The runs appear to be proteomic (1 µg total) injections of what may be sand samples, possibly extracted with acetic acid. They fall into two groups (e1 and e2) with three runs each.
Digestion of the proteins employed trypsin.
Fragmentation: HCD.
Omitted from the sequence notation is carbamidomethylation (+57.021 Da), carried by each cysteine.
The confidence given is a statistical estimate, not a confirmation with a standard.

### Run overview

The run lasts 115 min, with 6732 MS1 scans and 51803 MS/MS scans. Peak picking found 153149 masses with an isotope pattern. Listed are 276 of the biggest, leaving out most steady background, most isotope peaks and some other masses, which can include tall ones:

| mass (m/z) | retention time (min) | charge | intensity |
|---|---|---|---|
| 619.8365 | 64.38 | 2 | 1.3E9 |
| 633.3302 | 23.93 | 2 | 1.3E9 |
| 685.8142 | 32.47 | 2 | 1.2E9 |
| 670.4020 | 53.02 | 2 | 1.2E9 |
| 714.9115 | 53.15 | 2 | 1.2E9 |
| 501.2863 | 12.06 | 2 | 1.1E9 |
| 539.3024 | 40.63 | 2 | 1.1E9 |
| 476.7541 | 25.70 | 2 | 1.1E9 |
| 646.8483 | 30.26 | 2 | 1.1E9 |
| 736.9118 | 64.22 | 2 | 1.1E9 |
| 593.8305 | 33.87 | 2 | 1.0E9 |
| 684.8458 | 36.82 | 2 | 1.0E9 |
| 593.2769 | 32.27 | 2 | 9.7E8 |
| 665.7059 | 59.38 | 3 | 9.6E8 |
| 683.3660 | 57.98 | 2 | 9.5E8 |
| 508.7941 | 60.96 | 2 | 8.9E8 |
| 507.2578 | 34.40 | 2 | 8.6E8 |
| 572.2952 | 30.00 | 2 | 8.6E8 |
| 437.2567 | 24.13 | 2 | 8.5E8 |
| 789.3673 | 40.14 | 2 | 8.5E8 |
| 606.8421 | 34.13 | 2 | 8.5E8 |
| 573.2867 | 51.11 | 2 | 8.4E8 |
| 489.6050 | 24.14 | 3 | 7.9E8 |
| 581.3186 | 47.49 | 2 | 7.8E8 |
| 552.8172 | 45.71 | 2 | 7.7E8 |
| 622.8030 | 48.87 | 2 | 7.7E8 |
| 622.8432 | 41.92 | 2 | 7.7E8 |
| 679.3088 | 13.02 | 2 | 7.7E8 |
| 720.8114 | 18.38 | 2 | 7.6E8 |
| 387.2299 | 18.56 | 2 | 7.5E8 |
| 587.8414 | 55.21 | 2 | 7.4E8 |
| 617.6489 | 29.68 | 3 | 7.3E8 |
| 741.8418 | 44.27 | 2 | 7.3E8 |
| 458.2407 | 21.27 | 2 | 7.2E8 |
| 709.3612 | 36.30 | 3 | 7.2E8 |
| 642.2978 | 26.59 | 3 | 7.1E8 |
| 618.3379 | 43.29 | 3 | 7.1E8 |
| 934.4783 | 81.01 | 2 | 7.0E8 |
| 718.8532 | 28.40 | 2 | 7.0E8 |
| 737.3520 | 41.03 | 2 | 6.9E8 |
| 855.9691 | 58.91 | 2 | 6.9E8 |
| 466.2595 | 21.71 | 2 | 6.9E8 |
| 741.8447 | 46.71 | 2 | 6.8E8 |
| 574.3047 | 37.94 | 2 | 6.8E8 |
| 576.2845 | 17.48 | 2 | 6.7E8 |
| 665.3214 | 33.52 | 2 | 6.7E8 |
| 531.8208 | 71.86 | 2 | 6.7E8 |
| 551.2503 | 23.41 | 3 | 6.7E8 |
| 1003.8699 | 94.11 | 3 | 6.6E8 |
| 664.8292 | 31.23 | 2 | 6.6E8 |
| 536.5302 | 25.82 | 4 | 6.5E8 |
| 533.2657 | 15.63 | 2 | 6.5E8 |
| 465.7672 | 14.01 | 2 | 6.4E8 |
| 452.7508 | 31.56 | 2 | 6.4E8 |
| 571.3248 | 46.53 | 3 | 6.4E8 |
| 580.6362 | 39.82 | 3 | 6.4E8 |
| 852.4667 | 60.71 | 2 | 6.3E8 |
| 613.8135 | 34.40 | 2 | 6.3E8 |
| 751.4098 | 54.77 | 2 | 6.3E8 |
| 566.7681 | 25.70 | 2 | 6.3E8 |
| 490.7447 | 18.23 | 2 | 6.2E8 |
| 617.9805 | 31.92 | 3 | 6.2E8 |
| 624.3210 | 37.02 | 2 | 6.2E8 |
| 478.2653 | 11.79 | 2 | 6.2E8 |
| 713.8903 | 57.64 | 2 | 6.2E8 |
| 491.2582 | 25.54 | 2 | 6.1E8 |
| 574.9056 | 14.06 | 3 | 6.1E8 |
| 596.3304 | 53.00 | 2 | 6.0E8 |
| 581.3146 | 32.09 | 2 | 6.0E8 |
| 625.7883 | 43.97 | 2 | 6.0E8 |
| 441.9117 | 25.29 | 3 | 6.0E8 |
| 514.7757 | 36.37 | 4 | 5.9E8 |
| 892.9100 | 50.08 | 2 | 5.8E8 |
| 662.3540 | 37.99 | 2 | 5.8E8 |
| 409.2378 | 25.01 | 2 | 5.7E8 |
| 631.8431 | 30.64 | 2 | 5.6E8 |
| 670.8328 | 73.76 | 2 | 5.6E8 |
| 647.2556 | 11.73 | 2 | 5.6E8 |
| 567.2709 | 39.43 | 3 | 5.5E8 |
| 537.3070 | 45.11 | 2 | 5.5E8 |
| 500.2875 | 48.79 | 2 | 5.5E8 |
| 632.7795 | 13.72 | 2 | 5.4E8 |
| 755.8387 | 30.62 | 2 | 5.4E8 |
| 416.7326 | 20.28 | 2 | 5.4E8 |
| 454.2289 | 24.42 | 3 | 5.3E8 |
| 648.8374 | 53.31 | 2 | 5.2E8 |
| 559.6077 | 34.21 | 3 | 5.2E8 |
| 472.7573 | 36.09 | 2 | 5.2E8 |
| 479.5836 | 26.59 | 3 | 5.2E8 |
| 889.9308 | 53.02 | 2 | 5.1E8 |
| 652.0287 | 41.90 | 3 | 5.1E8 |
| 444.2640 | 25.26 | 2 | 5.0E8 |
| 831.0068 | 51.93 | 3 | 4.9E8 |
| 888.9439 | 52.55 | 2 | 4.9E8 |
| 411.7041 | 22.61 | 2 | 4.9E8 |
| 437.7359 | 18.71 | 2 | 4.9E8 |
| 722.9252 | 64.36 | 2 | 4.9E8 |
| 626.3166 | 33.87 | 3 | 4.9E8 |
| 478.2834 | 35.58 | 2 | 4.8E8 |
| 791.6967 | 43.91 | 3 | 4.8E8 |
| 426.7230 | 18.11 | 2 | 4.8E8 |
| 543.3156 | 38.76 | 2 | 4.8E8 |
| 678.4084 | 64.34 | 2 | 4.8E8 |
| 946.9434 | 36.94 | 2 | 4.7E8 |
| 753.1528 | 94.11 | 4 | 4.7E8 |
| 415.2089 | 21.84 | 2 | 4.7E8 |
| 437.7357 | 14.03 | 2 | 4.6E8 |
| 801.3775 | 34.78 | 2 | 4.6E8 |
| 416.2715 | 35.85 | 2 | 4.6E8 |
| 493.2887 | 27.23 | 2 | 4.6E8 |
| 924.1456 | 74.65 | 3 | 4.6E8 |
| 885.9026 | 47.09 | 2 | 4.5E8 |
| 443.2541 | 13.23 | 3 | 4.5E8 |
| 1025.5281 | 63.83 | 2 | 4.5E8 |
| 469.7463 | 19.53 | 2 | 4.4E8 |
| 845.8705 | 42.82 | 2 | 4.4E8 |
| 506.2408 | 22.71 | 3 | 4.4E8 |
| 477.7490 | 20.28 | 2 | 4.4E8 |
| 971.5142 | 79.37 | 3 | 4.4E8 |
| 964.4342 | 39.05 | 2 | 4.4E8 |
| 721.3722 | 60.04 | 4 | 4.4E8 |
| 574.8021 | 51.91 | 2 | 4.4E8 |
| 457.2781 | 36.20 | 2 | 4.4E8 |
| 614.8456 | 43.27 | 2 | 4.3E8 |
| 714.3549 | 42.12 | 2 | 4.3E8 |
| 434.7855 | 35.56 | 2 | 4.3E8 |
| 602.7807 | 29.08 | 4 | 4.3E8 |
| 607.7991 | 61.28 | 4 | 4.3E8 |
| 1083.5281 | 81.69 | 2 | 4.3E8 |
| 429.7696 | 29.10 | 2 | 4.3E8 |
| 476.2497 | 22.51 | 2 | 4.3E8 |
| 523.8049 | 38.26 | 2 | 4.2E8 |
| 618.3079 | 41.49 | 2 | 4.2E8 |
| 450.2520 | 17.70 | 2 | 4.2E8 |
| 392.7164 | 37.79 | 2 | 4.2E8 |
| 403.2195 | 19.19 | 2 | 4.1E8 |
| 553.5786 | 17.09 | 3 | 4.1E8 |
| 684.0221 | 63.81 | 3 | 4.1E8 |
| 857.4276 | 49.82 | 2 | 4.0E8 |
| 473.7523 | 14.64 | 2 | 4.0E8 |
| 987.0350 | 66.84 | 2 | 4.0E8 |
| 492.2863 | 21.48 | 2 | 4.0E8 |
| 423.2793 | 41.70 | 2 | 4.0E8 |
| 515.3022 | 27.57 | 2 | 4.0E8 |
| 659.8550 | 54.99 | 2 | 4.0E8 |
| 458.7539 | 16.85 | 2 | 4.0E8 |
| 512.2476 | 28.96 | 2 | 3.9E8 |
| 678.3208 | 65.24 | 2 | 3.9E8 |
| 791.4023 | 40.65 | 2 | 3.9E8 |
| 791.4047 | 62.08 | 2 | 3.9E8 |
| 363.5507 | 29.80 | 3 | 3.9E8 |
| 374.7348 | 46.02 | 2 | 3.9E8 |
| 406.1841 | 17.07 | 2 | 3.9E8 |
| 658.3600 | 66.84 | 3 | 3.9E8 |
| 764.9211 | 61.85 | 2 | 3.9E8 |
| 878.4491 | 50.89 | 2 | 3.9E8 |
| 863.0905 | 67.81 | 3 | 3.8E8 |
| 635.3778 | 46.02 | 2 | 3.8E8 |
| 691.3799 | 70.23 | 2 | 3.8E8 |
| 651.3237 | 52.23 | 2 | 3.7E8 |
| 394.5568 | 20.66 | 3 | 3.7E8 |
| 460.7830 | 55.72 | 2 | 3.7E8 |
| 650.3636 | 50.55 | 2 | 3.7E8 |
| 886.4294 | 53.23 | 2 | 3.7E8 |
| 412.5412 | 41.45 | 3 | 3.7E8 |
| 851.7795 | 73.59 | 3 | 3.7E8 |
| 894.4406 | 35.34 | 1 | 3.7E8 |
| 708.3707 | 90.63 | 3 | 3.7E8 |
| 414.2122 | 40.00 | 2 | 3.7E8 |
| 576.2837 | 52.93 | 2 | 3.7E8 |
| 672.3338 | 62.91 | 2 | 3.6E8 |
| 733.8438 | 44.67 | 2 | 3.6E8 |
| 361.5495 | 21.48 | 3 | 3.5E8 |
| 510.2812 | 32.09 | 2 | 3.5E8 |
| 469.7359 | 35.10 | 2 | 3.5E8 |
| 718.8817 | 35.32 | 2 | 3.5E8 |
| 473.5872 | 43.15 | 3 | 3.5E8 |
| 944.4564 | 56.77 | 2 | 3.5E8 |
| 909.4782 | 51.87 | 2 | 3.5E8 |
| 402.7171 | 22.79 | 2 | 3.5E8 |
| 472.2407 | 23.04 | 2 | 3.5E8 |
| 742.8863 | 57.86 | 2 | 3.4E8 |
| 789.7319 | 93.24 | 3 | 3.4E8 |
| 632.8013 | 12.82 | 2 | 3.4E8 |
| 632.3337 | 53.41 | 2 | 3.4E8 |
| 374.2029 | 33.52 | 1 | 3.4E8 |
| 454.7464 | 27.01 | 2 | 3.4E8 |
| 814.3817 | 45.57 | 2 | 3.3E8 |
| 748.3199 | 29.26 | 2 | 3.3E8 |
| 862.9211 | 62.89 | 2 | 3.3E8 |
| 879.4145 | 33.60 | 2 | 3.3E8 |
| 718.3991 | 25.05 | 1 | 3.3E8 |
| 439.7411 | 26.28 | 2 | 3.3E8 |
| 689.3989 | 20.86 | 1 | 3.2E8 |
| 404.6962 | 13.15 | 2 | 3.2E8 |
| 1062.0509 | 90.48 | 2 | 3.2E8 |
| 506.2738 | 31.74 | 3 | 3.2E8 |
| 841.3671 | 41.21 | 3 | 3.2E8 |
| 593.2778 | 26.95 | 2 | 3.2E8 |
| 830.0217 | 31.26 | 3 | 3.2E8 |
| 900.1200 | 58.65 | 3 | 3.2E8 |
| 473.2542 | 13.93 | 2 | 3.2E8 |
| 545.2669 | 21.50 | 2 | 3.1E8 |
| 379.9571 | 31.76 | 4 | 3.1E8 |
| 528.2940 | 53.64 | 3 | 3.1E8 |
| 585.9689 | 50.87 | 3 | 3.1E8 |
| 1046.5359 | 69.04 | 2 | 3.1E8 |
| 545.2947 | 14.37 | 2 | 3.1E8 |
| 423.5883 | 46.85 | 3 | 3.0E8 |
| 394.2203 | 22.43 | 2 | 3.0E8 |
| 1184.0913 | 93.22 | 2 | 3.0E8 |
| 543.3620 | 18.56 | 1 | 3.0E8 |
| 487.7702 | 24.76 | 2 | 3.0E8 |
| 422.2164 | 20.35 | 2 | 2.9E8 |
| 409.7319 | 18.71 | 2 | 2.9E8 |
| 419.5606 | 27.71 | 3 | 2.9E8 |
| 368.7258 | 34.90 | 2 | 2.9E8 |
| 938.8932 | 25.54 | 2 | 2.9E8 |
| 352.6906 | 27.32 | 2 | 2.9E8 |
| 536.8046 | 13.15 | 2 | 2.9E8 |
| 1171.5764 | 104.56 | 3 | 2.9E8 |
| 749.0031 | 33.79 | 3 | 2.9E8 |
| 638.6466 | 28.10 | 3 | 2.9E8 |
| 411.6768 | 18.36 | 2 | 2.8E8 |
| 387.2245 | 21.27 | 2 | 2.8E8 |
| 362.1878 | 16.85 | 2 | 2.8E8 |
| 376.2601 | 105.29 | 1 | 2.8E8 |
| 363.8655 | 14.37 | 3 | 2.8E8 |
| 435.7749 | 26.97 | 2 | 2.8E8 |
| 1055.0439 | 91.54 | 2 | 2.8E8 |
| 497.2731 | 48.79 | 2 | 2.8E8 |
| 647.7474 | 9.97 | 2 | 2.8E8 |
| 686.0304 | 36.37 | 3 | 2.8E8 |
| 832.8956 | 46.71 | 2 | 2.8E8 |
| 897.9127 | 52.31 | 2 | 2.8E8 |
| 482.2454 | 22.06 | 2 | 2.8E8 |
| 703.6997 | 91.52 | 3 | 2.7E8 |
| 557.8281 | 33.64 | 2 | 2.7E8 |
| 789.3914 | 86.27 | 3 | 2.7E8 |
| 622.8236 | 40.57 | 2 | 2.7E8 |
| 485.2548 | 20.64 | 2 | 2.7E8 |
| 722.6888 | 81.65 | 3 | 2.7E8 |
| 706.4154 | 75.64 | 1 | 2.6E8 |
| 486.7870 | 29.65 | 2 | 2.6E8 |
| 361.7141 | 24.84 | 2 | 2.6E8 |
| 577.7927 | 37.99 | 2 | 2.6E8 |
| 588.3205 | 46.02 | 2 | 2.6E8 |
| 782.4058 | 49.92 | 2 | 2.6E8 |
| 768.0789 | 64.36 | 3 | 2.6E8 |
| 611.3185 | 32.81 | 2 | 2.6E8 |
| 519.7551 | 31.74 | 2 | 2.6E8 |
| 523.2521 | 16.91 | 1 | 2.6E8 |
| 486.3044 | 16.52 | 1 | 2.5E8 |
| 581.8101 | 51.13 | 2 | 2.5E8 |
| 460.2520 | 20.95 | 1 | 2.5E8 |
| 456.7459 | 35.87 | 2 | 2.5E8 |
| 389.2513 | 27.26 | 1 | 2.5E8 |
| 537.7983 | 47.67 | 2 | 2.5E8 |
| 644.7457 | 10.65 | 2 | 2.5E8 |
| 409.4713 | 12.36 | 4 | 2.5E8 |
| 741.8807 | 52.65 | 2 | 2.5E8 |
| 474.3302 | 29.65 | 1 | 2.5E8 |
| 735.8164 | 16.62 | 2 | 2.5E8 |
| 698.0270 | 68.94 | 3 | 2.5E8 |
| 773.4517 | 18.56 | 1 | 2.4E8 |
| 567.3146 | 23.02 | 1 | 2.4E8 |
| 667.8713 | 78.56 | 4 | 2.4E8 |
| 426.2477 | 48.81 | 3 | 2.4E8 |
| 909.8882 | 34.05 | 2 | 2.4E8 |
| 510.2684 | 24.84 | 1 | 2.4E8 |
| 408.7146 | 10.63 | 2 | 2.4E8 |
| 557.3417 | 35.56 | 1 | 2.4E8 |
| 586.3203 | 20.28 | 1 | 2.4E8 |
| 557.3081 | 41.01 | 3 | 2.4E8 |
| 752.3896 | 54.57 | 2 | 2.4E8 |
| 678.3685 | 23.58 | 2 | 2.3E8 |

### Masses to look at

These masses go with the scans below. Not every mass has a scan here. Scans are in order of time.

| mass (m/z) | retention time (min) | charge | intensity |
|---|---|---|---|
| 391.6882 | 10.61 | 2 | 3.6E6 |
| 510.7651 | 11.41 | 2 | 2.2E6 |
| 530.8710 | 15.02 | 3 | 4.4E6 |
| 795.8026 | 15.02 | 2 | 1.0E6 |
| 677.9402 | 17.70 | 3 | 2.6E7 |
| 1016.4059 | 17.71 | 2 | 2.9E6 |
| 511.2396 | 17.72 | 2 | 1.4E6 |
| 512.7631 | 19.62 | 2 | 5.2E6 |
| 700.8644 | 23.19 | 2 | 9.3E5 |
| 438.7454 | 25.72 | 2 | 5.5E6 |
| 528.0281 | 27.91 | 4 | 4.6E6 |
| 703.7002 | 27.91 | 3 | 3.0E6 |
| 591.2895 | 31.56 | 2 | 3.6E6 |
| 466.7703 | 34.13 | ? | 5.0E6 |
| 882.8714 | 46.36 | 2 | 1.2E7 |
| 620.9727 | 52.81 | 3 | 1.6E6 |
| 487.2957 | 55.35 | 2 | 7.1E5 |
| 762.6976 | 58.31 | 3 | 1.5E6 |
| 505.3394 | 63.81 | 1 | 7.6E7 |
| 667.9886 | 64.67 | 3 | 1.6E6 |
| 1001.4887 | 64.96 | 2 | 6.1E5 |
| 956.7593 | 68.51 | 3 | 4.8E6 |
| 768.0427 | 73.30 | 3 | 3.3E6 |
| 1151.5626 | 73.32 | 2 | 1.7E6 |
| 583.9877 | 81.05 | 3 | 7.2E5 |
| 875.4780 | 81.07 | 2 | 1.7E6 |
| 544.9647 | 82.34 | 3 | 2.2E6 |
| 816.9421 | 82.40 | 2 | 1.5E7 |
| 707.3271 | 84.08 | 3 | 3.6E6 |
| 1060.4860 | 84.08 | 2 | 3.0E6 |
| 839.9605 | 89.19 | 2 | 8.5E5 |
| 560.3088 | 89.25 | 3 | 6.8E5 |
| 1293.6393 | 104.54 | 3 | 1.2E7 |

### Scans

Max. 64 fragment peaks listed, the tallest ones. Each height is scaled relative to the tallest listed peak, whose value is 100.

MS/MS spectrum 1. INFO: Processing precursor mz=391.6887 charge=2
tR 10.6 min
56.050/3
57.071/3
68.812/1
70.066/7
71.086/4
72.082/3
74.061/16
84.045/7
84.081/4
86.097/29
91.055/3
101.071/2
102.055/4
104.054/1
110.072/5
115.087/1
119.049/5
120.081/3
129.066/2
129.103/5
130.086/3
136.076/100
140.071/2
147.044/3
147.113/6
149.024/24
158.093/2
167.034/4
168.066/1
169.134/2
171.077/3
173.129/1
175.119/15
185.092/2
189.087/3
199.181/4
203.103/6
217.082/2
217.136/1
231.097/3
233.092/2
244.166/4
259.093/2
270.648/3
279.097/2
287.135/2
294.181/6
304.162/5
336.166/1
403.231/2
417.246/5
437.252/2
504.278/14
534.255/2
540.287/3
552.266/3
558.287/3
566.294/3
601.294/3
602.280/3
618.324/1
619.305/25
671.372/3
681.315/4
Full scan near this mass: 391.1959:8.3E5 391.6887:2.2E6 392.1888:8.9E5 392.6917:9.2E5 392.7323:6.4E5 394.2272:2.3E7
Annotation: y1 147.113; y2 294.181; y6 681.315; y1-H2O 129.103; y1-NH3 130.086; a1 74.061; imm. E-H2O 84.045; imm. K-NH3 84.081; imm. E 102.055; imm. F 120.081
Leading candidate: TGSNEFK
Confidence: 0.40
Alternative assignments: another sequence or form (prob. 0.60)

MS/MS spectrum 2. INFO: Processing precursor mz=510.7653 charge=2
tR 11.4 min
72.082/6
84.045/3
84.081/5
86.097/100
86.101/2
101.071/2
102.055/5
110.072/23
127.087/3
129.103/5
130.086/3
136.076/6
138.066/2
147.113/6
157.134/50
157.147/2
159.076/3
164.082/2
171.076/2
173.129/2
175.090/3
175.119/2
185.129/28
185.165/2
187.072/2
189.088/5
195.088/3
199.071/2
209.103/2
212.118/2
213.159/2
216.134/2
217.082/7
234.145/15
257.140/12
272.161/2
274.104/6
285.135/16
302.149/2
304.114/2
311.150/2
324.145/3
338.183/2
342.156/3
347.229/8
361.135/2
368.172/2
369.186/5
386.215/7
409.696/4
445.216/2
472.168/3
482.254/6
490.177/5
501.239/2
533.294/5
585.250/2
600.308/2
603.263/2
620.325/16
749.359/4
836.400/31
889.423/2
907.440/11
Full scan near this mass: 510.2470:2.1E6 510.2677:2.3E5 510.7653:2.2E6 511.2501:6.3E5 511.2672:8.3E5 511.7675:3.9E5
Annotation: y1 147.113; y2 234.145; y3 347.229; y5 533.294; y6 620.325; y8 836.400; y9 907.440; b2 185.129; b3 272.161; y1-H2O 129.103; y1-NH3 130.086; y2-H2O 216.134; y6-NH3++ 302.149; y8-H2O++ 409.696; y9-H2O 889.423; y9-H2O++ 445.216; a2 157.134; int AS 159.076; int GE 187.072; int SE-CO 189.088; int SE-H2O 199.071; int SE 217.082; int ESG 274.104; int SES 304.114; int SESG 361.135; imm. E-H2O 84.045; imm. K-NH3 84.081; imm. L/I 86.097; imm. E 102.055
Leading candidate: LASESGEISK
Confidence: 0.99

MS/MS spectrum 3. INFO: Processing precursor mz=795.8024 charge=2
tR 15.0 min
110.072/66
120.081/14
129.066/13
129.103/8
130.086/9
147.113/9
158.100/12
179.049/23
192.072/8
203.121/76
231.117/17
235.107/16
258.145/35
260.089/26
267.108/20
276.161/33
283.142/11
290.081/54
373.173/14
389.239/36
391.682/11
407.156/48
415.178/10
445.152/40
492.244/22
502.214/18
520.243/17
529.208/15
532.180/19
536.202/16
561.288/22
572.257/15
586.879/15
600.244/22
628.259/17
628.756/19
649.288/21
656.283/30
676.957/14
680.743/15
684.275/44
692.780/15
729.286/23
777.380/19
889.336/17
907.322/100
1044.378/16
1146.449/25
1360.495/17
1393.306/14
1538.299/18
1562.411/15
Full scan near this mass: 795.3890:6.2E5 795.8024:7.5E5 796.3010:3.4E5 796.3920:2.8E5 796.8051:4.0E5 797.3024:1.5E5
Annotation: y1 179.049; y3 445.152; y4 532.180; y7 907.322; y8 1044.378; y11 1360.495; y11++ 680.743; b2 231.117; b6 684.275; b10 1146.449; y2-H2O 290.081; b5-H2O 529.208; a2 203.121; a6 656.283; int HE 267.108; int PDYSH 600.244; int PDYSHE 729.286; imm. H 110.072
Leading candidate: MVDSNHPDYSHEC
Confidence: 0.99

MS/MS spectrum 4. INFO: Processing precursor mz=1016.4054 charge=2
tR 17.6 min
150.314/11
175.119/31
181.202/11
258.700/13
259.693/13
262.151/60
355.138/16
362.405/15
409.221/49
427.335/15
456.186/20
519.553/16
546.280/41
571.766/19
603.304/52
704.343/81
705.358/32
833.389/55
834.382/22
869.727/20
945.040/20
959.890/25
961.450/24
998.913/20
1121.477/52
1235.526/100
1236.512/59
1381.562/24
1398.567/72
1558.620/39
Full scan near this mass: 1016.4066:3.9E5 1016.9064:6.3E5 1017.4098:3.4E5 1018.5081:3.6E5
Annotation: y1 175.119; y2 262.151; y3 409.221; y4 546.280; y5 603.304; y6 704.343; y7 833.389; y8 961.450; y9 1121.477; y10 1235.526; y12 1558.620; y11-NH3 1381.562; b6-H2O 355.138; b7-H2O 456.186
Leading candidate: GGGGGSTCYNCQETGHFSR
Confidence: 0.99

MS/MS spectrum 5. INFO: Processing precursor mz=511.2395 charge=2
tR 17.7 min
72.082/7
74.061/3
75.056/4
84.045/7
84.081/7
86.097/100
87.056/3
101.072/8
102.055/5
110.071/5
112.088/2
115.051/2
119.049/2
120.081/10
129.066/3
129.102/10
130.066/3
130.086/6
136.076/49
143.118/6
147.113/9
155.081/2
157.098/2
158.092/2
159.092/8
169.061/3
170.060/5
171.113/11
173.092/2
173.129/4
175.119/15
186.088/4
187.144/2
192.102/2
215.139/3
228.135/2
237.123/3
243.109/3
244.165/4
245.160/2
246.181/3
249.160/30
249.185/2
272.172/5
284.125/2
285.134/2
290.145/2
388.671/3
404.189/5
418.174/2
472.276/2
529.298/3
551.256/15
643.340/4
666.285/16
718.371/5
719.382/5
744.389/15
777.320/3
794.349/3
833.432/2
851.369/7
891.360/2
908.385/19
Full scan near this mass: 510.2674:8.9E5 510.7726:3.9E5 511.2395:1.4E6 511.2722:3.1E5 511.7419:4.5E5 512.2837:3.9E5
Annotation: y1 175.119; y2 290.145; y3 404.189; y4 551.256; y5 666.285; y6 794.349; y7 851.369; y8 908.385; b2 171.113; b3 228.135; y1-NH3 158.092; y6-NH3 777.320; y6-H2O++ 388.671; y8-NH3 891.360; a2 143.118; int GG 115.051; int GQ 186.088; int GGQ 243.109; imm. Q-NH3 84.045; imm. L/I 86.097; imm. N 87.056; imm. Q 101.072; imm. R-NH3 112.088; imm. F 120.081
Leading candidate: LGGQDFNDR
Confidence: 0.99

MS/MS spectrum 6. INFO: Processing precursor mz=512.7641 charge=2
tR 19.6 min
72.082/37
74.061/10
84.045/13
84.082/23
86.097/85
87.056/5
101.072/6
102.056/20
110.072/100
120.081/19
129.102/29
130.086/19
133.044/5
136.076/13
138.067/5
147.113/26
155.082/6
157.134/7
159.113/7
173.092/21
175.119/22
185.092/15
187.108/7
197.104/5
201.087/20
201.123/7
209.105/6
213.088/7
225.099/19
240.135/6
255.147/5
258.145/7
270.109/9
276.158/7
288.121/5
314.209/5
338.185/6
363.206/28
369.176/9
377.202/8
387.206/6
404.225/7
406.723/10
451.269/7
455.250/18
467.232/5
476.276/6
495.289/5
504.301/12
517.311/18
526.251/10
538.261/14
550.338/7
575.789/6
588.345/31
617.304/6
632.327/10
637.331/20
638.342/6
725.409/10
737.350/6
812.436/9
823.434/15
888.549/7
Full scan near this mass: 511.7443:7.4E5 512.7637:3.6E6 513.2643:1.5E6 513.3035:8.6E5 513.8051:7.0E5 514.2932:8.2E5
Annotation: y1 175.119; y4 404.225; y5 517.311; y6 588.345; y7 725.409; y7++ 363.206; y8 812.436; y8++ 406.723; y9++ 455.250; b2 213.088; a2 185.092; int SH-CO 197.104; int HA 209.105; int SH 225.099; imm. T 74.061; imm. L/I 86.097; imm. H 110.072
Leading candidate: DPSHAITGAR
Confidence: 0.99

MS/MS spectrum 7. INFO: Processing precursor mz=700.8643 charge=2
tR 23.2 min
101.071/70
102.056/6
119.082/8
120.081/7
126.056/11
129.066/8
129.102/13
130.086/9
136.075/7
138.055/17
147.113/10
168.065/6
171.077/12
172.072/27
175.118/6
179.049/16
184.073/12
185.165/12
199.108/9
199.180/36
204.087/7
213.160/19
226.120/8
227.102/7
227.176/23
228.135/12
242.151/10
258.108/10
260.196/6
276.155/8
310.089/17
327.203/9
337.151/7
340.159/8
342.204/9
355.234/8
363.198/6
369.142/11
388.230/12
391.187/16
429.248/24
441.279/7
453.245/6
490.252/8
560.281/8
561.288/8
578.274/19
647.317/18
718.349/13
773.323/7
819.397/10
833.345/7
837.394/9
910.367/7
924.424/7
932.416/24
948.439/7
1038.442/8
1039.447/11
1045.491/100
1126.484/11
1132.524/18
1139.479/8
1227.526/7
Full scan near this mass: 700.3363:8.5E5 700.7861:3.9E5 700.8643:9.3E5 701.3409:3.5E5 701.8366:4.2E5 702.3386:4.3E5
Annotation: y1 175.118; y3 388.230; y5 560.281; y6 647.317; y7 718.349; y8 819.397; y9 948.439; y10 1045.491; b2 227.176; b3 355.234; y11-H2O++ 578.274; a2 199.180; imm. Q 101.071; imm. E 102.056; y5 iso1 561.288
Leading candidate: LLQPETASGDVNR isolated at M+1
Confidence: 0.99

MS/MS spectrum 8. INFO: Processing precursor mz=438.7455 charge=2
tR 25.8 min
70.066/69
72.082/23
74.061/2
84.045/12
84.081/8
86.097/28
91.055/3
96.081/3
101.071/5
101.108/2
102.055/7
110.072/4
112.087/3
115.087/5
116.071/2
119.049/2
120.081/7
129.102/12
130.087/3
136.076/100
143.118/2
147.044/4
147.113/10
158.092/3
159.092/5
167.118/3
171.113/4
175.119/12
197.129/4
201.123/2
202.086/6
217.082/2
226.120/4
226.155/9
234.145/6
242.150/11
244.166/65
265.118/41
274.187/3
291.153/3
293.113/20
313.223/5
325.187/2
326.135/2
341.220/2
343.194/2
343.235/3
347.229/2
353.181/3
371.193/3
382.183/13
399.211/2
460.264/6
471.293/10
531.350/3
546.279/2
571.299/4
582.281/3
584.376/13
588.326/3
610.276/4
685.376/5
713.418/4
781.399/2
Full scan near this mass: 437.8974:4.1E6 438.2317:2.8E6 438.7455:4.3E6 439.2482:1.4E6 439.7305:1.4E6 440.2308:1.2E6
Annotation: y1 147.113; y2 244.166; y3 343.235; y5 471.293; y6 584.376; y7 713.418; b2 293.113; y1-H2O 129.102; y1-NH3 130.087; y2-H2O 226.155; a2 265.118; int IG-CO 143.118; int IG 171.113; int VP 197.129; int IGA 242.150; int GAVP 325.187; int IGAV 341.220; int EIGA 371.193; imm. P 70.066; imm. V 72.082; imm. E-H2O 84.045; imm. K-NH3 84.081; imm. L/I 86.097; imm. K 101.108; imm. E 102.055; imm. Y 136.076
Leading candidate: YEIGAVPK
Confidence: 0.99
Likely also present: QNRPMPQWVR, 3+, precursor 437.90. Ions: y1 175.119; y2 274.187; b3 399.211; y3 460.264; y4 588.326; y5 685.376

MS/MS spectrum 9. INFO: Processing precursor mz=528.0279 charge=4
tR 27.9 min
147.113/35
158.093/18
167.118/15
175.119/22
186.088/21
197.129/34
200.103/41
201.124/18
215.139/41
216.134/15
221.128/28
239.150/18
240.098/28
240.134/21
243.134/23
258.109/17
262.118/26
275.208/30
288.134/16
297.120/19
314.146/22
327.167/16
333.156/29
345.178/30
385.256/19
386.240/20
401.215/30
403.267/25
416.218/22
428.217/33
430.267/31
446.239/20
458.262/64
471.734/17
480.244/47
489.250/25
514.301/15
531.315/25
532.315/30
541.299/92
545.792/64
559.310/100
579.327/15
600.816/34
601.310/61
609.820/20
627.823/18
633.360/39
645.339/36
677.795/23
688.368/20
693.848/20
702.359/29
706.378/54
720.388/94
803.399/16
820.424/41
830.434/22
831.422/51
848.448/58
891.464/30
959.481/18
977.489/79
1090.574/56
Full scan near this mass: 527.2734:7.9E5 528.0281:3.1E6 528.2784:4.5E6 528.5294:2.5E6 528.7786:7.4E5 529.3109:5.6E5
Annotation: y1 147.113; y2 275.208; y3 403.267; y4 532.315; y5 633.360; y6 720.388; y7 848.448; y8 977.489; y8++ 489.250; y9 1090.574; y9++ 545.792; y10++ 609.820; y11++ 645.339; y12++ 702.359; b2 216.134; b3 345.178; b4 458.262; b5 559.310; b6 706.378; b7 820.424; b8 891.464; b8++ 446.239; y3-H2O 385.256; y3-NH3 386.240; y4-H2O 514.301; y7-H2O 830.434; y7-NH3 831.422; y7-NH3++ 416.218; y8-H2O 959.481; y8-H2O++ 480.244; y10-H2O++ 600.816; y10-NH3++ 601.310; y12-NH3++ 693.848; b3-H2O 327.167; b5-H2O 541.299; b6-H2O 688.368; b7-NH3 803.399; a4 430.267; a5 531.315; int NA-CO 158.093; int NA 186.088; int IT-H2O 197.129; int AQ 200.103; int IT 215.139; int EQ-H2O 240.098; int EI 243.134; int EQ 258.109; int FN 262.118; int NAQ 314.146; int FNA 333.156
Leading candidate: KSEITFNAQLEQSTEQKK
Confidence: 0.99

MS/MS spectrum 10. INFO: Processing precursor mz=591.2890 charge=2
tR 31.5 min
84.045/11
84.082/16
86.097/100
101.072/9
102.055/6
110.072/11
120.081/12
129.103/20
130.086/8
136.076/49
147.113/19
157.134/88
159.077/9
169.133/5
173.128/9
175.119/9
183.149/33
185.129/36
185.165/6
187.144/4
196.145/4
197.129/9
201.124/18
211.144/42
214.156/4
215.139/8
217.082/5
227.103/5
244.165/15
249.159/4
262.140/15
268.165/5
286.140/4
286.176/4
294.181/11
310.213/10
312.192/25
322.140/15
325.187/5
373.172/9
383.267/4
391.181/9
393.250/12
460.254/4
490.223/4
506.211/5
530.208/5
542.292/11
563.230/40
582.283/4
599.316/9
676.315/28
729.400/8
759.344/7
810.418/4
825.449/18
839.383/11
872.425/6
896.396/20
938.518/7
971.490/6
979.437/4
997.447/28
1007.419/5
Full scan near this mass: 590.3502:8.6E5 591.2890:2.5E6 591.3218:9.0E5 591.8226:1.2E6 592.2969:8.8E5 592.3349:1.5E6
Annotation: y1 147.113; y2 262.140; y3 391.181; y4 506.211; y5 563.230; y6 676.315; y7 839.383; y8 896.396; y9 997.447; b2 185.129; b3 286.176; y1-H2O 129.103; y1-NH3 130.086; y3-H2O 373.172; y9-H2O 979.437; y9-H2O++ 490.223; b3-H2O 268.165; b4-H2O 325.187; a2 157.134; precursor-H2O++ 582.283; int TG 159.077; int LT-CO 187.144; int LT-H2O 197.129; int LT 215.139; int LGD 286.140; int TGY 322.140; imm. E-H2O 84.045; imm. K-NH3 84.082; imm. L/I 86.097; imm. E 102.055; imm. Y 136.076
Leading candidate: ALTGYLGDEDK
Confidence: 0.99

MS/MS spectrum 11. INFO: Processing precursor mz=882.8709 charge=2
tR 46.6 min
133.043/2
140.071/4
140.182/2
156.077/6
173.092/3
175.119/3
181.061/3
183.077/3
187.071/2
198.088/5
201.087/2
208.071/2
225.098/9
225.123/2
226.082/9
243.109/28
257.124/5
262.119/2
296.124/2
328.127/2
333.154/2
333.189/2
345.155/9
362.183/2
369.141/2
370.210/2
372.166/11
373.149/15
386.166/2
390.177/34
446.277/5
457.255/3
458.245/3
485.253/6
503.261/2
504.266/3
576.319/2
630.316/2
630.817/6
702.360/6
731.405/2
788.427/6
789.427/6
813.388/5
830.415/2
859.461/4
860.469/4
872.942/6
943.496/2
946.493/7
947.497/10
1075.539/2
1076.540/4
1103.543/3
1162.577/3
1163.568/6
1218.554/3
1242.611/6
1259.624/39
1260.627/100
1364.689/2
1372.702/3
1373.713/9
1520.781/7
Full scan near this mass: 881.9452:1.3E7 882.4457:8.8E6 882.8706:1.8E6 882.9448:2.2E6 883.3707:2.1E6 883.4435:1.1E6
Annotation: no ion series assigned
Leading candidate: unassigned
Part of the spectrum fits: QNFLPSESAGGVELSAR, 2+, precursor 881.44. Ions: y1 175.119; b2 243.109; y3 333.189; b3 390.177; b4 503.261; y7 731.405; y8 788.427; y9 859.461; y10 946.493; y11 1075.539; y12 1162.577; y13 1259.624; y14 1372.702

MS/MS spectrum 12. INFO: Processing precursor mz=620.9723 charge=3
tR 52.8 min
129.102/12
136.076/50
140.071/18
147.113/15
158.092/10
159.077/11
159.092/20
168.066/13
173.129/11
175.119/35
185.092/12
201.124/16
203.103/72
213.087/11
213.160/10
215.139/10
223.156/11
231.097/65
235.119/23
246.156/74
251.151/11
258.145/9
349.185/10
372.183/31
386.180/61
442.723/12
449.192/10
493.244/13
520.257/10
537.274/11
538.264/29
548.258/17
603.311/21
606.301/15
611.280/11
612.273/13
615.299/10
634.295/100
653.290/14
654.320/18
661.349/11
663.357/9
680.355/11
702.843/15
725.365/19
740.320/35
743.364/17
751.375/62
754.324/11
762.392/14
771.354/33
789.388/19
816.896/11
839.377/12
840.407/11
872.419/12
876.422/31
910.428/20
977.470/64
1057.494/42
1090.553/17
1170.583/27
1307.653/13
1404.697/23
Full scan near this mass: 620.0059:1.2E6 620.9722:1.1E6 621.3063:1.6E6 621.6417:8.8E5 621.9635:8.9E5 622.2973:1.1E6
Annotation: y1 175.119; y2 246.156; y5 603.311; y6 789.388; y7 876.422; y8 977.470; y9 1090.553; b4 520.257; b5 634.295; b6 771.354; b6++ 386.180; b7++ 442.723; b8++ 493.244; y1-NH3 158.092; b6-NH3 754.324; a5 606.301; a6 743.364; precursor-NH3+++ 615.299; imm. W 159.092
Leading candidate: RDTFNHLTSWLEDAR
Confidence: 0.99

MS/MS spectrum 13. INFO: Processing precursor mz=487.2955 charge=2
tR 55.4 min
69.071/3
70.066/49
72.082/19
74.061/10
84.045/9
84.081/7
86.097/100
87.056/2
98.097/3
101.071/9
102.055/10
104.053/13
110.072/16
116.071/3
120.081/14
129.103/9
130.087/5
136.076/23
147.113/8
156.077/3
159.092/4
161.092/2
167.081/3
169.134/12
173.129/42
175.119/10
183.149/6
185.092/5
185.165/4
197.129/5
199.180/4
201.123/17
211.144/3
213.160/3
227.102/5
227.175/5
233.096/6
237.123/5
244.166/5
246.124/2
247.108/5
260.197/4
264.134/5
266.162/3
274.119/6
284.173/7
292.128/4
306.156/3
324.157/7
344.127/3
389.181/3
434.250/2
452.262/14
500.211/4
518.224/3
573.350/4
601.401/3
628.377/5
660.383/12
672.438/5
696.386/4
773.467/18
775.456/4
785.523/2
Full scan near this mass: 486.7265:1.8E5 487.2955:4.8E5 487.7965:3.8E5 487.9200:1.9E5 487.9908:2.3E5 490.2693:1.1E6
Annotation: y1 175.119; y4 573.350; y5 660.383; y6 773.467; b2 201.123; a1 74.061; a2 173.129; imm. V 72.082; imm. L/I 86.097; imm. W 159.092
Leading candidate: TVISWVLR
Confidence: 0.98

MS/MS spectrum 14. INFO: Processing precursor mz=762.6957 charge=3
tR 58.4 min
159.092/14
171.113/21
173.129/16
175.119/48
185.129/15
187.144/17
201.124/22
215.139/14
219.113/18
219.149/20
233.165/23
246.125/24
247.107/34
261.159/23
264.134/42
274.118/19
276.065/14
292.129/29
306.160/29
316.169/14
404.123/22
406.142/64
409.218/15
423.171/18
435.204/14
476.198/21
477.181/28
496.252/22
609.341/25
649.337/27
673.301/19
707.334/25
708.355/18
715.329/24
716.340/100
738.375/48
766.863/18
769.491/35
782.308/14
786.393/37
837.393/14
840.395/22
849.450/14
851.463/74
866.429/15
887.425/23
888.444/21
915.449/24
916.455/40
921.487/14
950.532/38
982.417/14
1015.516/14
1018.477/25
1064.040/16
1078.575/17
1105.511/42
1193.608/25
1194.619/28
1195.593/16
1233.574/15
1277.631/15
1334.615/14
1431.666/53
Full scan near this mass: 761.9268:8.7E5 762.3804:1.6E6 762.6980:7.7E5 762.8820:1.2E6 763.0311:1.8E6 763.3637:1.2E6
Annotation: y1 175.119; y2 306.160; y3 435.204; y5 649.337; y6 786.393; y7 887.425; y8 1018.477; y9 1105.511; y10 1233.574; y11 1334.615; y12 1431.666; y12++ 716.340; y13++ 766.863; y14++ 840.395; b2 292.129; b3 423.171; y5-H2O++ 316.169; y12-H2O++ 707.334; b2-H2O 274.118; b3-NH3 406.142; b4-H2O 476.198; b4-NH3 477.181; b7-H2O 837.393; a2 264.134; int AI 185.129; int TI-CO 187.144; int TI 215.139; int IF-CO 233.165; int IF 261.159
Leading candidate: QYMAIFTPTQSMTHTIEMR
Confidence: 0.99
Likely also present: GLCDQVIELSAYR, 2+, precursor 762.38. Ions: b2 171.113; y3 409.218; y4 496.252; b6 673.301; y6 738.375; y7 851.463; y8 950.532; y10 1193.608

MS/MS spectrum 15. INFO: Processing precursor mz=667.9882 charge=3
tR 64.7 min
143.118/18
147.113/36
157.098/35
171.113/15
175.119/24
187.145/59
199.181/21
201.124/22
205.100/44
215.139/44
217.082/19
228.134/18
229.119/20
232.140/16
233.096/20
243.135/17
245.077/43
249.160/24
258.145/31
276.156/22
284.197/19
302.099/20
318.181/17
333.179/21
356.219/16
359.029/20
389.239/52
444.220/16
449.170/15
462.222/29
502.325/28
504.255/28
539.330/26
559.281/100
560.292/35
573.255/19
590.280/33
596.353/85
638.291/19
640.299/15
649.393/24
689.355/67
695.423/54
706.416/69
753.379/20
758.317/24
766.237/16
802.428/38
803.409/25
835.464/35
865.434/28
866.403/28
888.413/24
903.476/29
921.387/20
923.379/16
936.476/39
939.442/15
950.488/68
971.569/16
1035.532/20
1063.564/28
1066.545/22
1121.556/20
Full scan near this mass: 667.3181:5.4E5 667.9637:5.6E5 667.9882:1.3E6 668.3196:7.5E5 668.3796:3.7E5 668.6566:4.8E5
Annotation: y1 147.113; y2 276.156; y3 389.239; y4 502.325; y5 649.393; y6 706.416; y7 835.464; y8 950.488; y9 1063.564; b2 171.113; b3 228.134; y2-H2O 258.145; b8-H2O 758.317; b9-H2O 921.387; a2 143.118; int DEG 302.099; int GFL 318.181; int LLE 356.219; int DEGF 449.170
Leading candidate: LGGSMNESYLDEGFLLEK
Confidence: 0.99

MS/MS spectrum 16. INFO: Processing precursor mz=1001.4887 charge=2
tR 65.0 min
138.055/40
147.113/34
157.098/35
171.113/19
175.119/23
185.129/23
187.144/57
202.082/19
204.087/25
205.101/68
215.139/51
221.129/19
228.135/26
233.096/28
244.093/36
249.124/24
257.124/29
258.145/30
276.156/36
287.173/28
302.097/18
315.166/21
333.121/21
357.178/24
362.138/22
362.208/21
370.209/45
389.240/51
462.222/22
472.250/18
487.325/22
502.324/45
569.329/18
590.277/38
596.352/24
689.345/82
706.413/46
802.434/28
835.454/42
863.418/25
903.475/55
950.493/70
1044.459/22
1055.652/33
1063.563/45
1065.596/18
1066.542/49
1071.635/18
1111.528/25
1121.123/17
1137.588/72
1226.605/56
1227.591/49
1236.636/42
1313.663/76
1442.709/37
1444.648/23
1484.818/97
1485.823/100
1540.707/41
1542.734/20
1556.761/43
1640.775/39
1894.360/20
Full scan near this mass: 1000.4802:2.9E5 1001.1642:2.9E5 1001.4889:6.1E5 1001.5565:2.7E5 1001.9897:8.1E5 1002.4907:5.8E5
Same neutral mass as scan 15, at another charge and at about the same time. Shared peaks include that scan's y1, y2, y3, y4, y6, y7, y8 and y9.
Annotation: y1 147.113; y2 276.156; y3 389.240; y4 502.324; y6 706.413; y7 835.454; y8 950.493; y9 1063.563; y11 1313.663; y12 1442.709; y13 1556.761; b2 171.113; b3 228.135; b4 315.166; y2-H2O 258.145; a4 287.173; int GGS 202.082; int DEG 302.097; int SMN 333.121
Leading candidate: LGGSMNESYLDEGFLLEK
Confidence: 0.90

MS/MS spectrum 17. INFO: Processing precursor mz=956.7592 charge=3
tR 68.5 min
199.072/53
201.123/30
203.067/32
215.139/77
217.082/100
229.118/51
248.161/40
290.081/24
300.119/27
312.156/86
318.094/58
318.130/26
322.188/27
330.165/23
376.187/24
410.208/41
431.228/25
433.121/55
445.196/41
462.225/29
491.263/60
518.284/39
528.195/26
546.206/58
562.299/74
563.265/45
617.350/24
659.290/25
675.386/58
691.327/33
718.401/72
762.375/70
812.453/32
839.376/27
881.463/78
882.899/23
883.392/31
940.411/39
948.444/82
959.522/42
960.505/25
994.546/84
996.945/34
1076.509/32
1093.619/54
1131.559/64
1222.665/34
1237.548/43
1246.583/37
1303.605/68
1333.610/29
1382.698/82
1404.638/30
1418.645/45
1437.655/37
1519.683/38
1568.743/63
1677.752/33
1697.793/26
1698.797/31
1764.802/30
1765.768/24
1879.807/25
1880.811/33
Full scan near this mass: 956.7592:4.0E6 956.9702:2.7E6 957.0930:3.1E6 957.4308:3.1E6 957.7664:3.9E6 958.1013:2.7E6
Annotation: no ion series assigned
Leading candidate: no peptide assigned
Part of the spectrum fits: TSELVYNQESEWAEQQWAQTGEEK, 3+, precursor 957.43. Ions: b3 318.130; y5 563.265; y6 691.327; y8 948.444; y11 1333.610; y12 1404.638

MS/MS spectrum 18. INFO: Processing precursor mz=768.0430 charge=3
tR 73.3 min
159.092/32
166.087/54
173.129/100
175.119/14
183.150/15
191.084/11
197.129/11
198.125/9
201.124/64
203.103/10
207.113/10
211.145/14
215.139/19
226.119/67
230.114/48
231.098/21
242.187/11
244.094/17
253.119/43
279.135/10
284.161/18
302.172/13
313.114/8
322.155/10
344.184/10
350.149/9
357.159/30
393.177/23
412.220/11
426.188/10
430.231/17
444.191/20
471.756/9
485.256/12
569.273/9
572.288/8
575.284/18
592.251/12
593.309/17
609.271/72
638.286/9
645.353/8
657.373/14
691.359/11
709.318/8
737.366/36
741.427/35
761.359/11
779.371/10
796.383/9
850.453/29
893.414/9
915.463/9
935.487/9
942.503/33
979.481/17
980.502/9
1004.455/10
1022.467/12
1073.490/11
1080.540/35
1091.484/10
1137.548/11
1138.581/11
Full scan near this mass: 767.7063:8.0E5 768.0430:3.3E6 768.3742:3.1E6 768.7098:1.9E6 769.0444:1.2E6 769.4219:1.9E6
Annotation: y1 166.087; y2 253.119; y5 609.271; y6 737.366; y7 850.453; y9 1080.540; b2 201.124; b3 302.172; b4 430.231; b6 779.371; b7 893.414; b8 1022.467; y5-NH3 592.251; b3-H2O 284.161; b4-H2O 412.220; b5-H2O 575.284; b6-H2O 761.359; b8-H2O 1004.455; b9-H2O 1091.484; a2 173.129; int LT-H2O 197.129; int PQ-CO 198.125; int TE-CO 203.103; int LT 215.139; int PQ 226.119; int TQ 230.114; int TE 231.098; int LK 242.187; int NE 244.094; int YW-CO 322.155; int LTE 344.184; int YW 350.149; int PQM 357.159; int TQY 393.177; int PQMS 444.191; int KPQM 485.256; imm. W 159.092
Leading candidate: TVTQYWNESLTELKPQMSF
Confidence: 0.99

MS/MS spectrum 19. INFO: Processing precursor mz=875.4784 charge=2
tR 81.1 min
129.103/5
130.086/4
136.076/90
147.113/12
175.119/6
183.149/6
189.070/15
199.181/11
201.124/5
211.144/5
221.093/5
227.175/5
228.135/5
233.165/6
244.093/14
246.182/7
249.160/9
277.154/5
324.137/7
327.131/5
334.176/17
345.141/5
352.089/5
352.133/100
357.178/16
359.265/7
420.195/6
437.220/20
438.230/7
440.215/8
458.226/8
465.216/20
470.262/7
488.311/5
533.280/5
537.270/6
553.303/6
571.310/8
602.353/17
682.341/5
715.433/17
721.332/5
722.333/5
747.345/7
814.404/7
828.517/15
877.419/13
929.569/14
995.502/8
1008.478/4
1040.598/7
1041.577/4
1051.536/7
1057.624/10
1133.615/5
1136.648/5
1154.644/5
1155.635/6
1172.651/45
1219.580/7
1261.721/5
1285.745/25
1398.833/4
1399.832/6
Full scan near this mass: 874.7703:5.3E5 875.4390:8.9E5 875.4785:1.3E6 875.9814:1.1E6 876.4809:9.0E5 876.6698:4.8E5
Annotation: y1 147.113; y2 246.182; y3 359.265; y4 488.311; y5 602.353; y6 715.433; y7 828.517; y8 929.569; y9 1057.624; y10 1172.651; y11 1285.745; y12 1398.833; b2 189.070; b3 352.133; b4 465.216; y1-H2O 129.103; y1-NH3 130.086; y9-NH3 1040.598; y10-H2O 1154.644; y10-NH3 1155.635; a3 324.137; a4 437.220; int LI-CO 199.181; int GY 221.093; int LI 227.175; int LN 228.135; int DQ 244.093; int YL-CO 249.160; int YL 277.154; int DQT-H2O 327.131; int GYL 334.176; int DQT 345.141; int IDQ 357.178; int IDQT 458.226; int LIDQ 470.262; imm. Y 136.076; y12 iso1 1399.832
Leading candidate: MGYLIDQTILNELVK
Confidence: 0.99

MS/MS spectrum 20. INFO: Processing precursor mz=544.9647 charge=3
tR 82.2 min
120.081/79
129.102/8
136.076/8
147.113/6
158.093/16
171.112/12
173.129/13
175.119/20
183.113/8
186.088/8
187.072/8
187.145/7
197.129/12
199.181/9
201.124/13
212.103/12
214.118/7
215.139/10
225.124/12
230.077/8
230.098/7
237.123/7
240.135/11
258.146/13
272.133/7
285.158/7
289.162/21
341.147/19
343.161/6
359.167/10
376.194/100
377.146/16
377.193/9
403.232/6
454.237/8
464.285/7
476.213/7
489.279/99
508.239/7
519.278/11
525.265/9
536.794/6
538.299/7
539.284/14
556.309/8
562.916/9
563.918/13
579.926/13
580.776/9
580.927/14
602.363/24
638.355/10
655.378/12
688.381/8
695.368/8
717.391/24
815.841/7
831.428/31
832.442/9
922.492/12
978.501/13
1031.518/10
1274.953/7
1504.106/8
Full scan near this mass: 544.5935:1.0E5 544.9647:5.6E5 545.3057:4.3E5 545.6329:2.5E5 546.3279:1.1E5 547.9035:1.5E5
Annotation: y1 175.119; y3 289.162; y4 376.194; y5 489.279; y6 602.363; y7 717.391; y8 831.428; y9 978.501; y10++ 539.284; b2 171.112; b3 258.146; b6 556.309; b7 655.378; b10 1031.518; y1-NH3 158.093; y3-NH3 272.133; y4-NH3 359.167; b3-H2O 240.135; b6-H2O 538.299; b7-NH3 638.355; int SI-CO 173.129; int SI-H2O 183.113; int AN 186.088; int SI 201.124; int NV 214.118; int ND 230.077; int ANV 285.158; int NDL 343.161; int FND 377.146; int VFND 476.213; imm. F 120.081
Leading candidate: IGSIANVFNDLLSGGR
Confidence: 0.99

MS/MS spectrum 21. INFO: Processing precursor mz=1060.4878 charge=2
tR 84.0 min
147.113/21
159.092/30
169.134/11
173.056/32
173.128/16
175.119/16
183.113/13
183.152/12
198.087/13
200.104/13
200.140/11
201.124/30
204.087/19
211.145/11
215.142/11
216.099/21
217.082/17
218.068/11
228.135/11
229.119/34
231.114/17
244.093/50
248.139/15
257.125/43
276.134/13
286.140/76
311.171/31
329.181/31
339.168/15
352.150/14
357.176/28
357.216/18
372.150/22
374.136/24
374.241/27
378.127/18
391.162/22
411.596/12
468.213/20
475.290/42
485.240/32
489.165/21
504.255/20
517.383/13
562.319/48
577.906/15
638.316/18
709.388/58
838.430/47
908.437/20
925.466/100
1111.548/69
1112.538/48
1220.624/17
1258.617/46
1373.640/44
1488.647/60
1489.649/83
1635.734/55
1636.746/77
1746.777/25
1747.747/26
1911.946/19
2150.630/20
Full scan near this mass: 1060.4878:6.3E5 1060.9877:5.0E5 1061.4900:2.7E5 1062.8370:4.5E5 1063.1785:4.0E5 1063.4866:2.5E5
Annotation: y1 147.113; y3 374.241; y4 475.290; y5 562.319; y6 709.388; y7 838.430; y8 925.466; y9 1111.548; y10 1258.617; y11 1373.640; y12 1488.647; y13 1635.734; b2 229.119; b3 286.140; b4 357.176; b5 485.240; y3-NH3 357.216; y8-NH3 908.437; y14-NH3 1746.777; b4-H2O 339.168; b5-NH3 468.213; a2 201.124; a4 329.181; int DG 173.056; int TN-H2O 198.087; int AQ 200.104; int NI-CO 200.140; int TN 216.099; int SE 217.082; int NI 228.135; int DGA 244.093; int QF-CO 248.139; int GAQ 257.125; int QF 276.134; int DGAQ 372.150; int QFD 391.162; imm. W 159.092; y12 iso1 1489.649; y13 iso1 1636.746
Leading candidate: LDGAQFDDFWSEFSTNIK
Confidence: 0.99

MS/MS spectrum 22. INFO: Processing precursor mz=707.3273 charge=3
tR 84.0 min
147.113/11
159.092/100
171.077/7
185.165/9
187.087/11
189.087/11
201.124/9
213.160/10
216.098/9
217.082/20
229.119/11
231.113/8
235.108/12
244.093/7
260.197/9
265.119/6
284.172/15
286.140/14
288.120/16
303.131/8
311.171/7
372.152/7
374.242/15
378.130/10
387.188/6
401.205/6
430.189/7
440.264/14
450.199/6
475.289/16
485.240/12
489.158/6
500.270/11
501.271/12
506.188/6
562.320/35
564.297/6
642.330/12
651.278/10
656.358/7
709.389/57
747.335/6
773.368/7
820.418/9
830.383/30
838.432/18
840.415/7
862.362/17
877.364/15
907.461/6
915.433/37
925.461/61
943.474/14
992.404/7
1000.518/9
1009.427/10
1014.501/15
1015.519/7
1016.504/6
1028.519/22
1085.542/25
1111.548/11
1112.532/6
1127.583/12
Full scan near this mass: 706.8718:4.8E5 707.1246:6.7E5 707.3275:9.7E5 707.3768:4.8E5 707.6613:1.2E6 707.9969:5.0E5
Same neutral mass as scan 21, in a different charge state and at about the same time. Recurring here: scan 21's y1, y3, y4, y5, y6, y7, y8 and y9.
Annotation: y1 147.113; y2 260.197; y3 374.242; y4 475.289; y5 562.320; y6 709.389; y7 838.432; y8 925.461; y9 1111.548; b2 229.119; b3 286.140; b5 485.240; b7 747.335; b8 862.362; b9 1009.427; y7-H2O 820.418; y8-H2O 907.461; b9-NH3 992.404; a2 201.124; int ST-H2O 171.077; int ST 189.087; int TN 216.098; int SE 217.082; int FS 235.108; int DGA 244.093; int STN 303.131; int DGAQ 372.152; int FDD 378.130; int FSTN 450.199; int QFDD 506.188; imm. W 159.092
Leading candidate: LDGAQFDDFWSEFSTNIK
Confidence: 0.99

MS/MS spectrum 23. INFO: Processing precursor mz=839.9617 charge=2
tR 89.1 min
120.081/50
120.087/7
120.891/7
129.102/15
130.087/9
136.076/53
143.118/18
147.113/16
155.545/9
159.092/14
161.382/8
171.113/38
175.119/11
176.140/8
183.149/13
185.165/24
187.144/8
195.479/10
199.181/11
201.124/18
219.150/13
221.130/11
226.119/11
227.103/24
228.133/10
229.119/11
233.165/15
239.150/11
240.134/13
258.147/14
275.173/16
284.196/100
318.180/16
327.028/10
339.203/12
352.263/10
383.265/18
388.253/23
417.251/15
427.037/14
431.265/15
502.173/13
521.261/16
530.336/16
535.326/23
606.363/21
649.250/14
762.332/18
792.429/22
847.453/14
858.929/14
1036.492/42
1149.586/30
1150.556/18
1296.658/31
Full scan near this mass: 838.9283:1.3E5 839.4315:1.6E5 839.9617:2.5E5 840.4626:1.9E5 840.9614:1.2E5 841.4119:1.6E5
Annotation: y1 147.113; y2 275.173; y3 388.253; y4 535.326; y5 606.363; y7 792.429; y9 1036.492; y10 1149.586; y11 1296.658; b2 171.113; b3 284.196; b4 383.265; b5 530.336; y1-H2O 129.102; y1-NH3 130.087; y2-NH3 258.147; a2 143.118; int ID-CO 201.124; int ID 229.119; imm. F 120.081
Leading candidate: GLIVFIDEADAFLQK
Confidence: 0.99

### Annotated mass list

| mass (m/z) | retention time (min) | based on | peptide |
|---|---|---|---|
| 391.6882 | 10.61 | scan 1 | TGSNEFK (only a guess) |
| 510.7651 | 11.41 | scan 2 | LASESGEISK |
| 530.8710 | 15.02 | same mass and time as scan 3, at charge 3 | MVDSNHPDYSHEC |
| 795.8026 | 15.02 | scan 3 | MVDSNHPDYSHEC |
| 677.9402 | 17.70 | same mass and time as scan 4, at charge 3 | GGGGGSTCYNCQETGHFSR |
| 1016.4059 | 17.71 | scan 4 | GGGGGSTCYNCQETGHFSR |
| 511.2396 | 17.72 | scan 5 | LGGQDFNDR |
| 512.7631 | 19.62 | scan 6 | DPSHAITGAR |
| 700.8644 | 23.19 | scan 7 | LLQPETASGDVNR isolated at M+1 |
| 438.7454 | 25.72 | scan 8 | YEIGAVPK |
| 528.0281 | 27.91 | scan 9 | KSEITFNAQLEQSTEQKK |
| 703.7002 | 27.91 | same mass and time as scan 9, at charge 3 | KSEITFNAQLEQSTEQKK |
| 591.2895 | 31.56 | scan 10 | ALTGYLGDEDK |
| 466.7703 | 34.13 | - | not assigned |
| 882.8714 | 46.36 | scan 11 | not assigned |
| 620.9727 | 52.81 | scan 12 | RDTFNHLTSWLEDAR |
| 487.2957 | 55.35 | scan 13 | TVISWVLR |
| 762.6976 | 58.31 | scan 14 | QYMAIFTPTQSMTHTIEMR |
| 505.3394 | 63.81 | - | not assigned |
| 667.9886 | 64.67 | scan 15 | LGGSMNESYLDEGFLLEK |
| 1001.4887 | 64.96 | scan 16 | LGGSMNESYLDEGFLLEK |
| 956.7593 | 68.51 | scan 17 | not assigned |
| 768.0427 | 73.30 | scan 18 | TVTQYWNESLTELKPQMSF |
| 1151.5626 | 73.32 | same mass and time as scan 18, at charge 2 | TVTQYWNESLTELKPQMSF |
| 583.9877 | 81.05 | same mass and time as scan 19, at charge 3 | MGYLIDQTILNELVK |
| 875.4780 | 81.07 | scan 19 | MGYLIDQTILNELVK |
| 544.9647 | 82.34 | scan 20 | IGSIANVFNDLLSGGR |
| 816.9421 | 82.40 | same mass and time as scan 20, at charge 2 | IGSIANVFNDLLSGGR |
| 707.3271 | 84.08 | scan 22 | LDGAQFDDFWSEFSTNIK |
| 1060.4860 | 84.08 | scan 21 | LDGAQFDDFWSEFSTNIK |
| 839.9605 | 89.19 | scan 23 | GLIVFIDEADAFLQK |
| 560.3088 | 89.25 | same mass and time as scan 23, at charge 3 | GLIVFIDEADAFLQK |
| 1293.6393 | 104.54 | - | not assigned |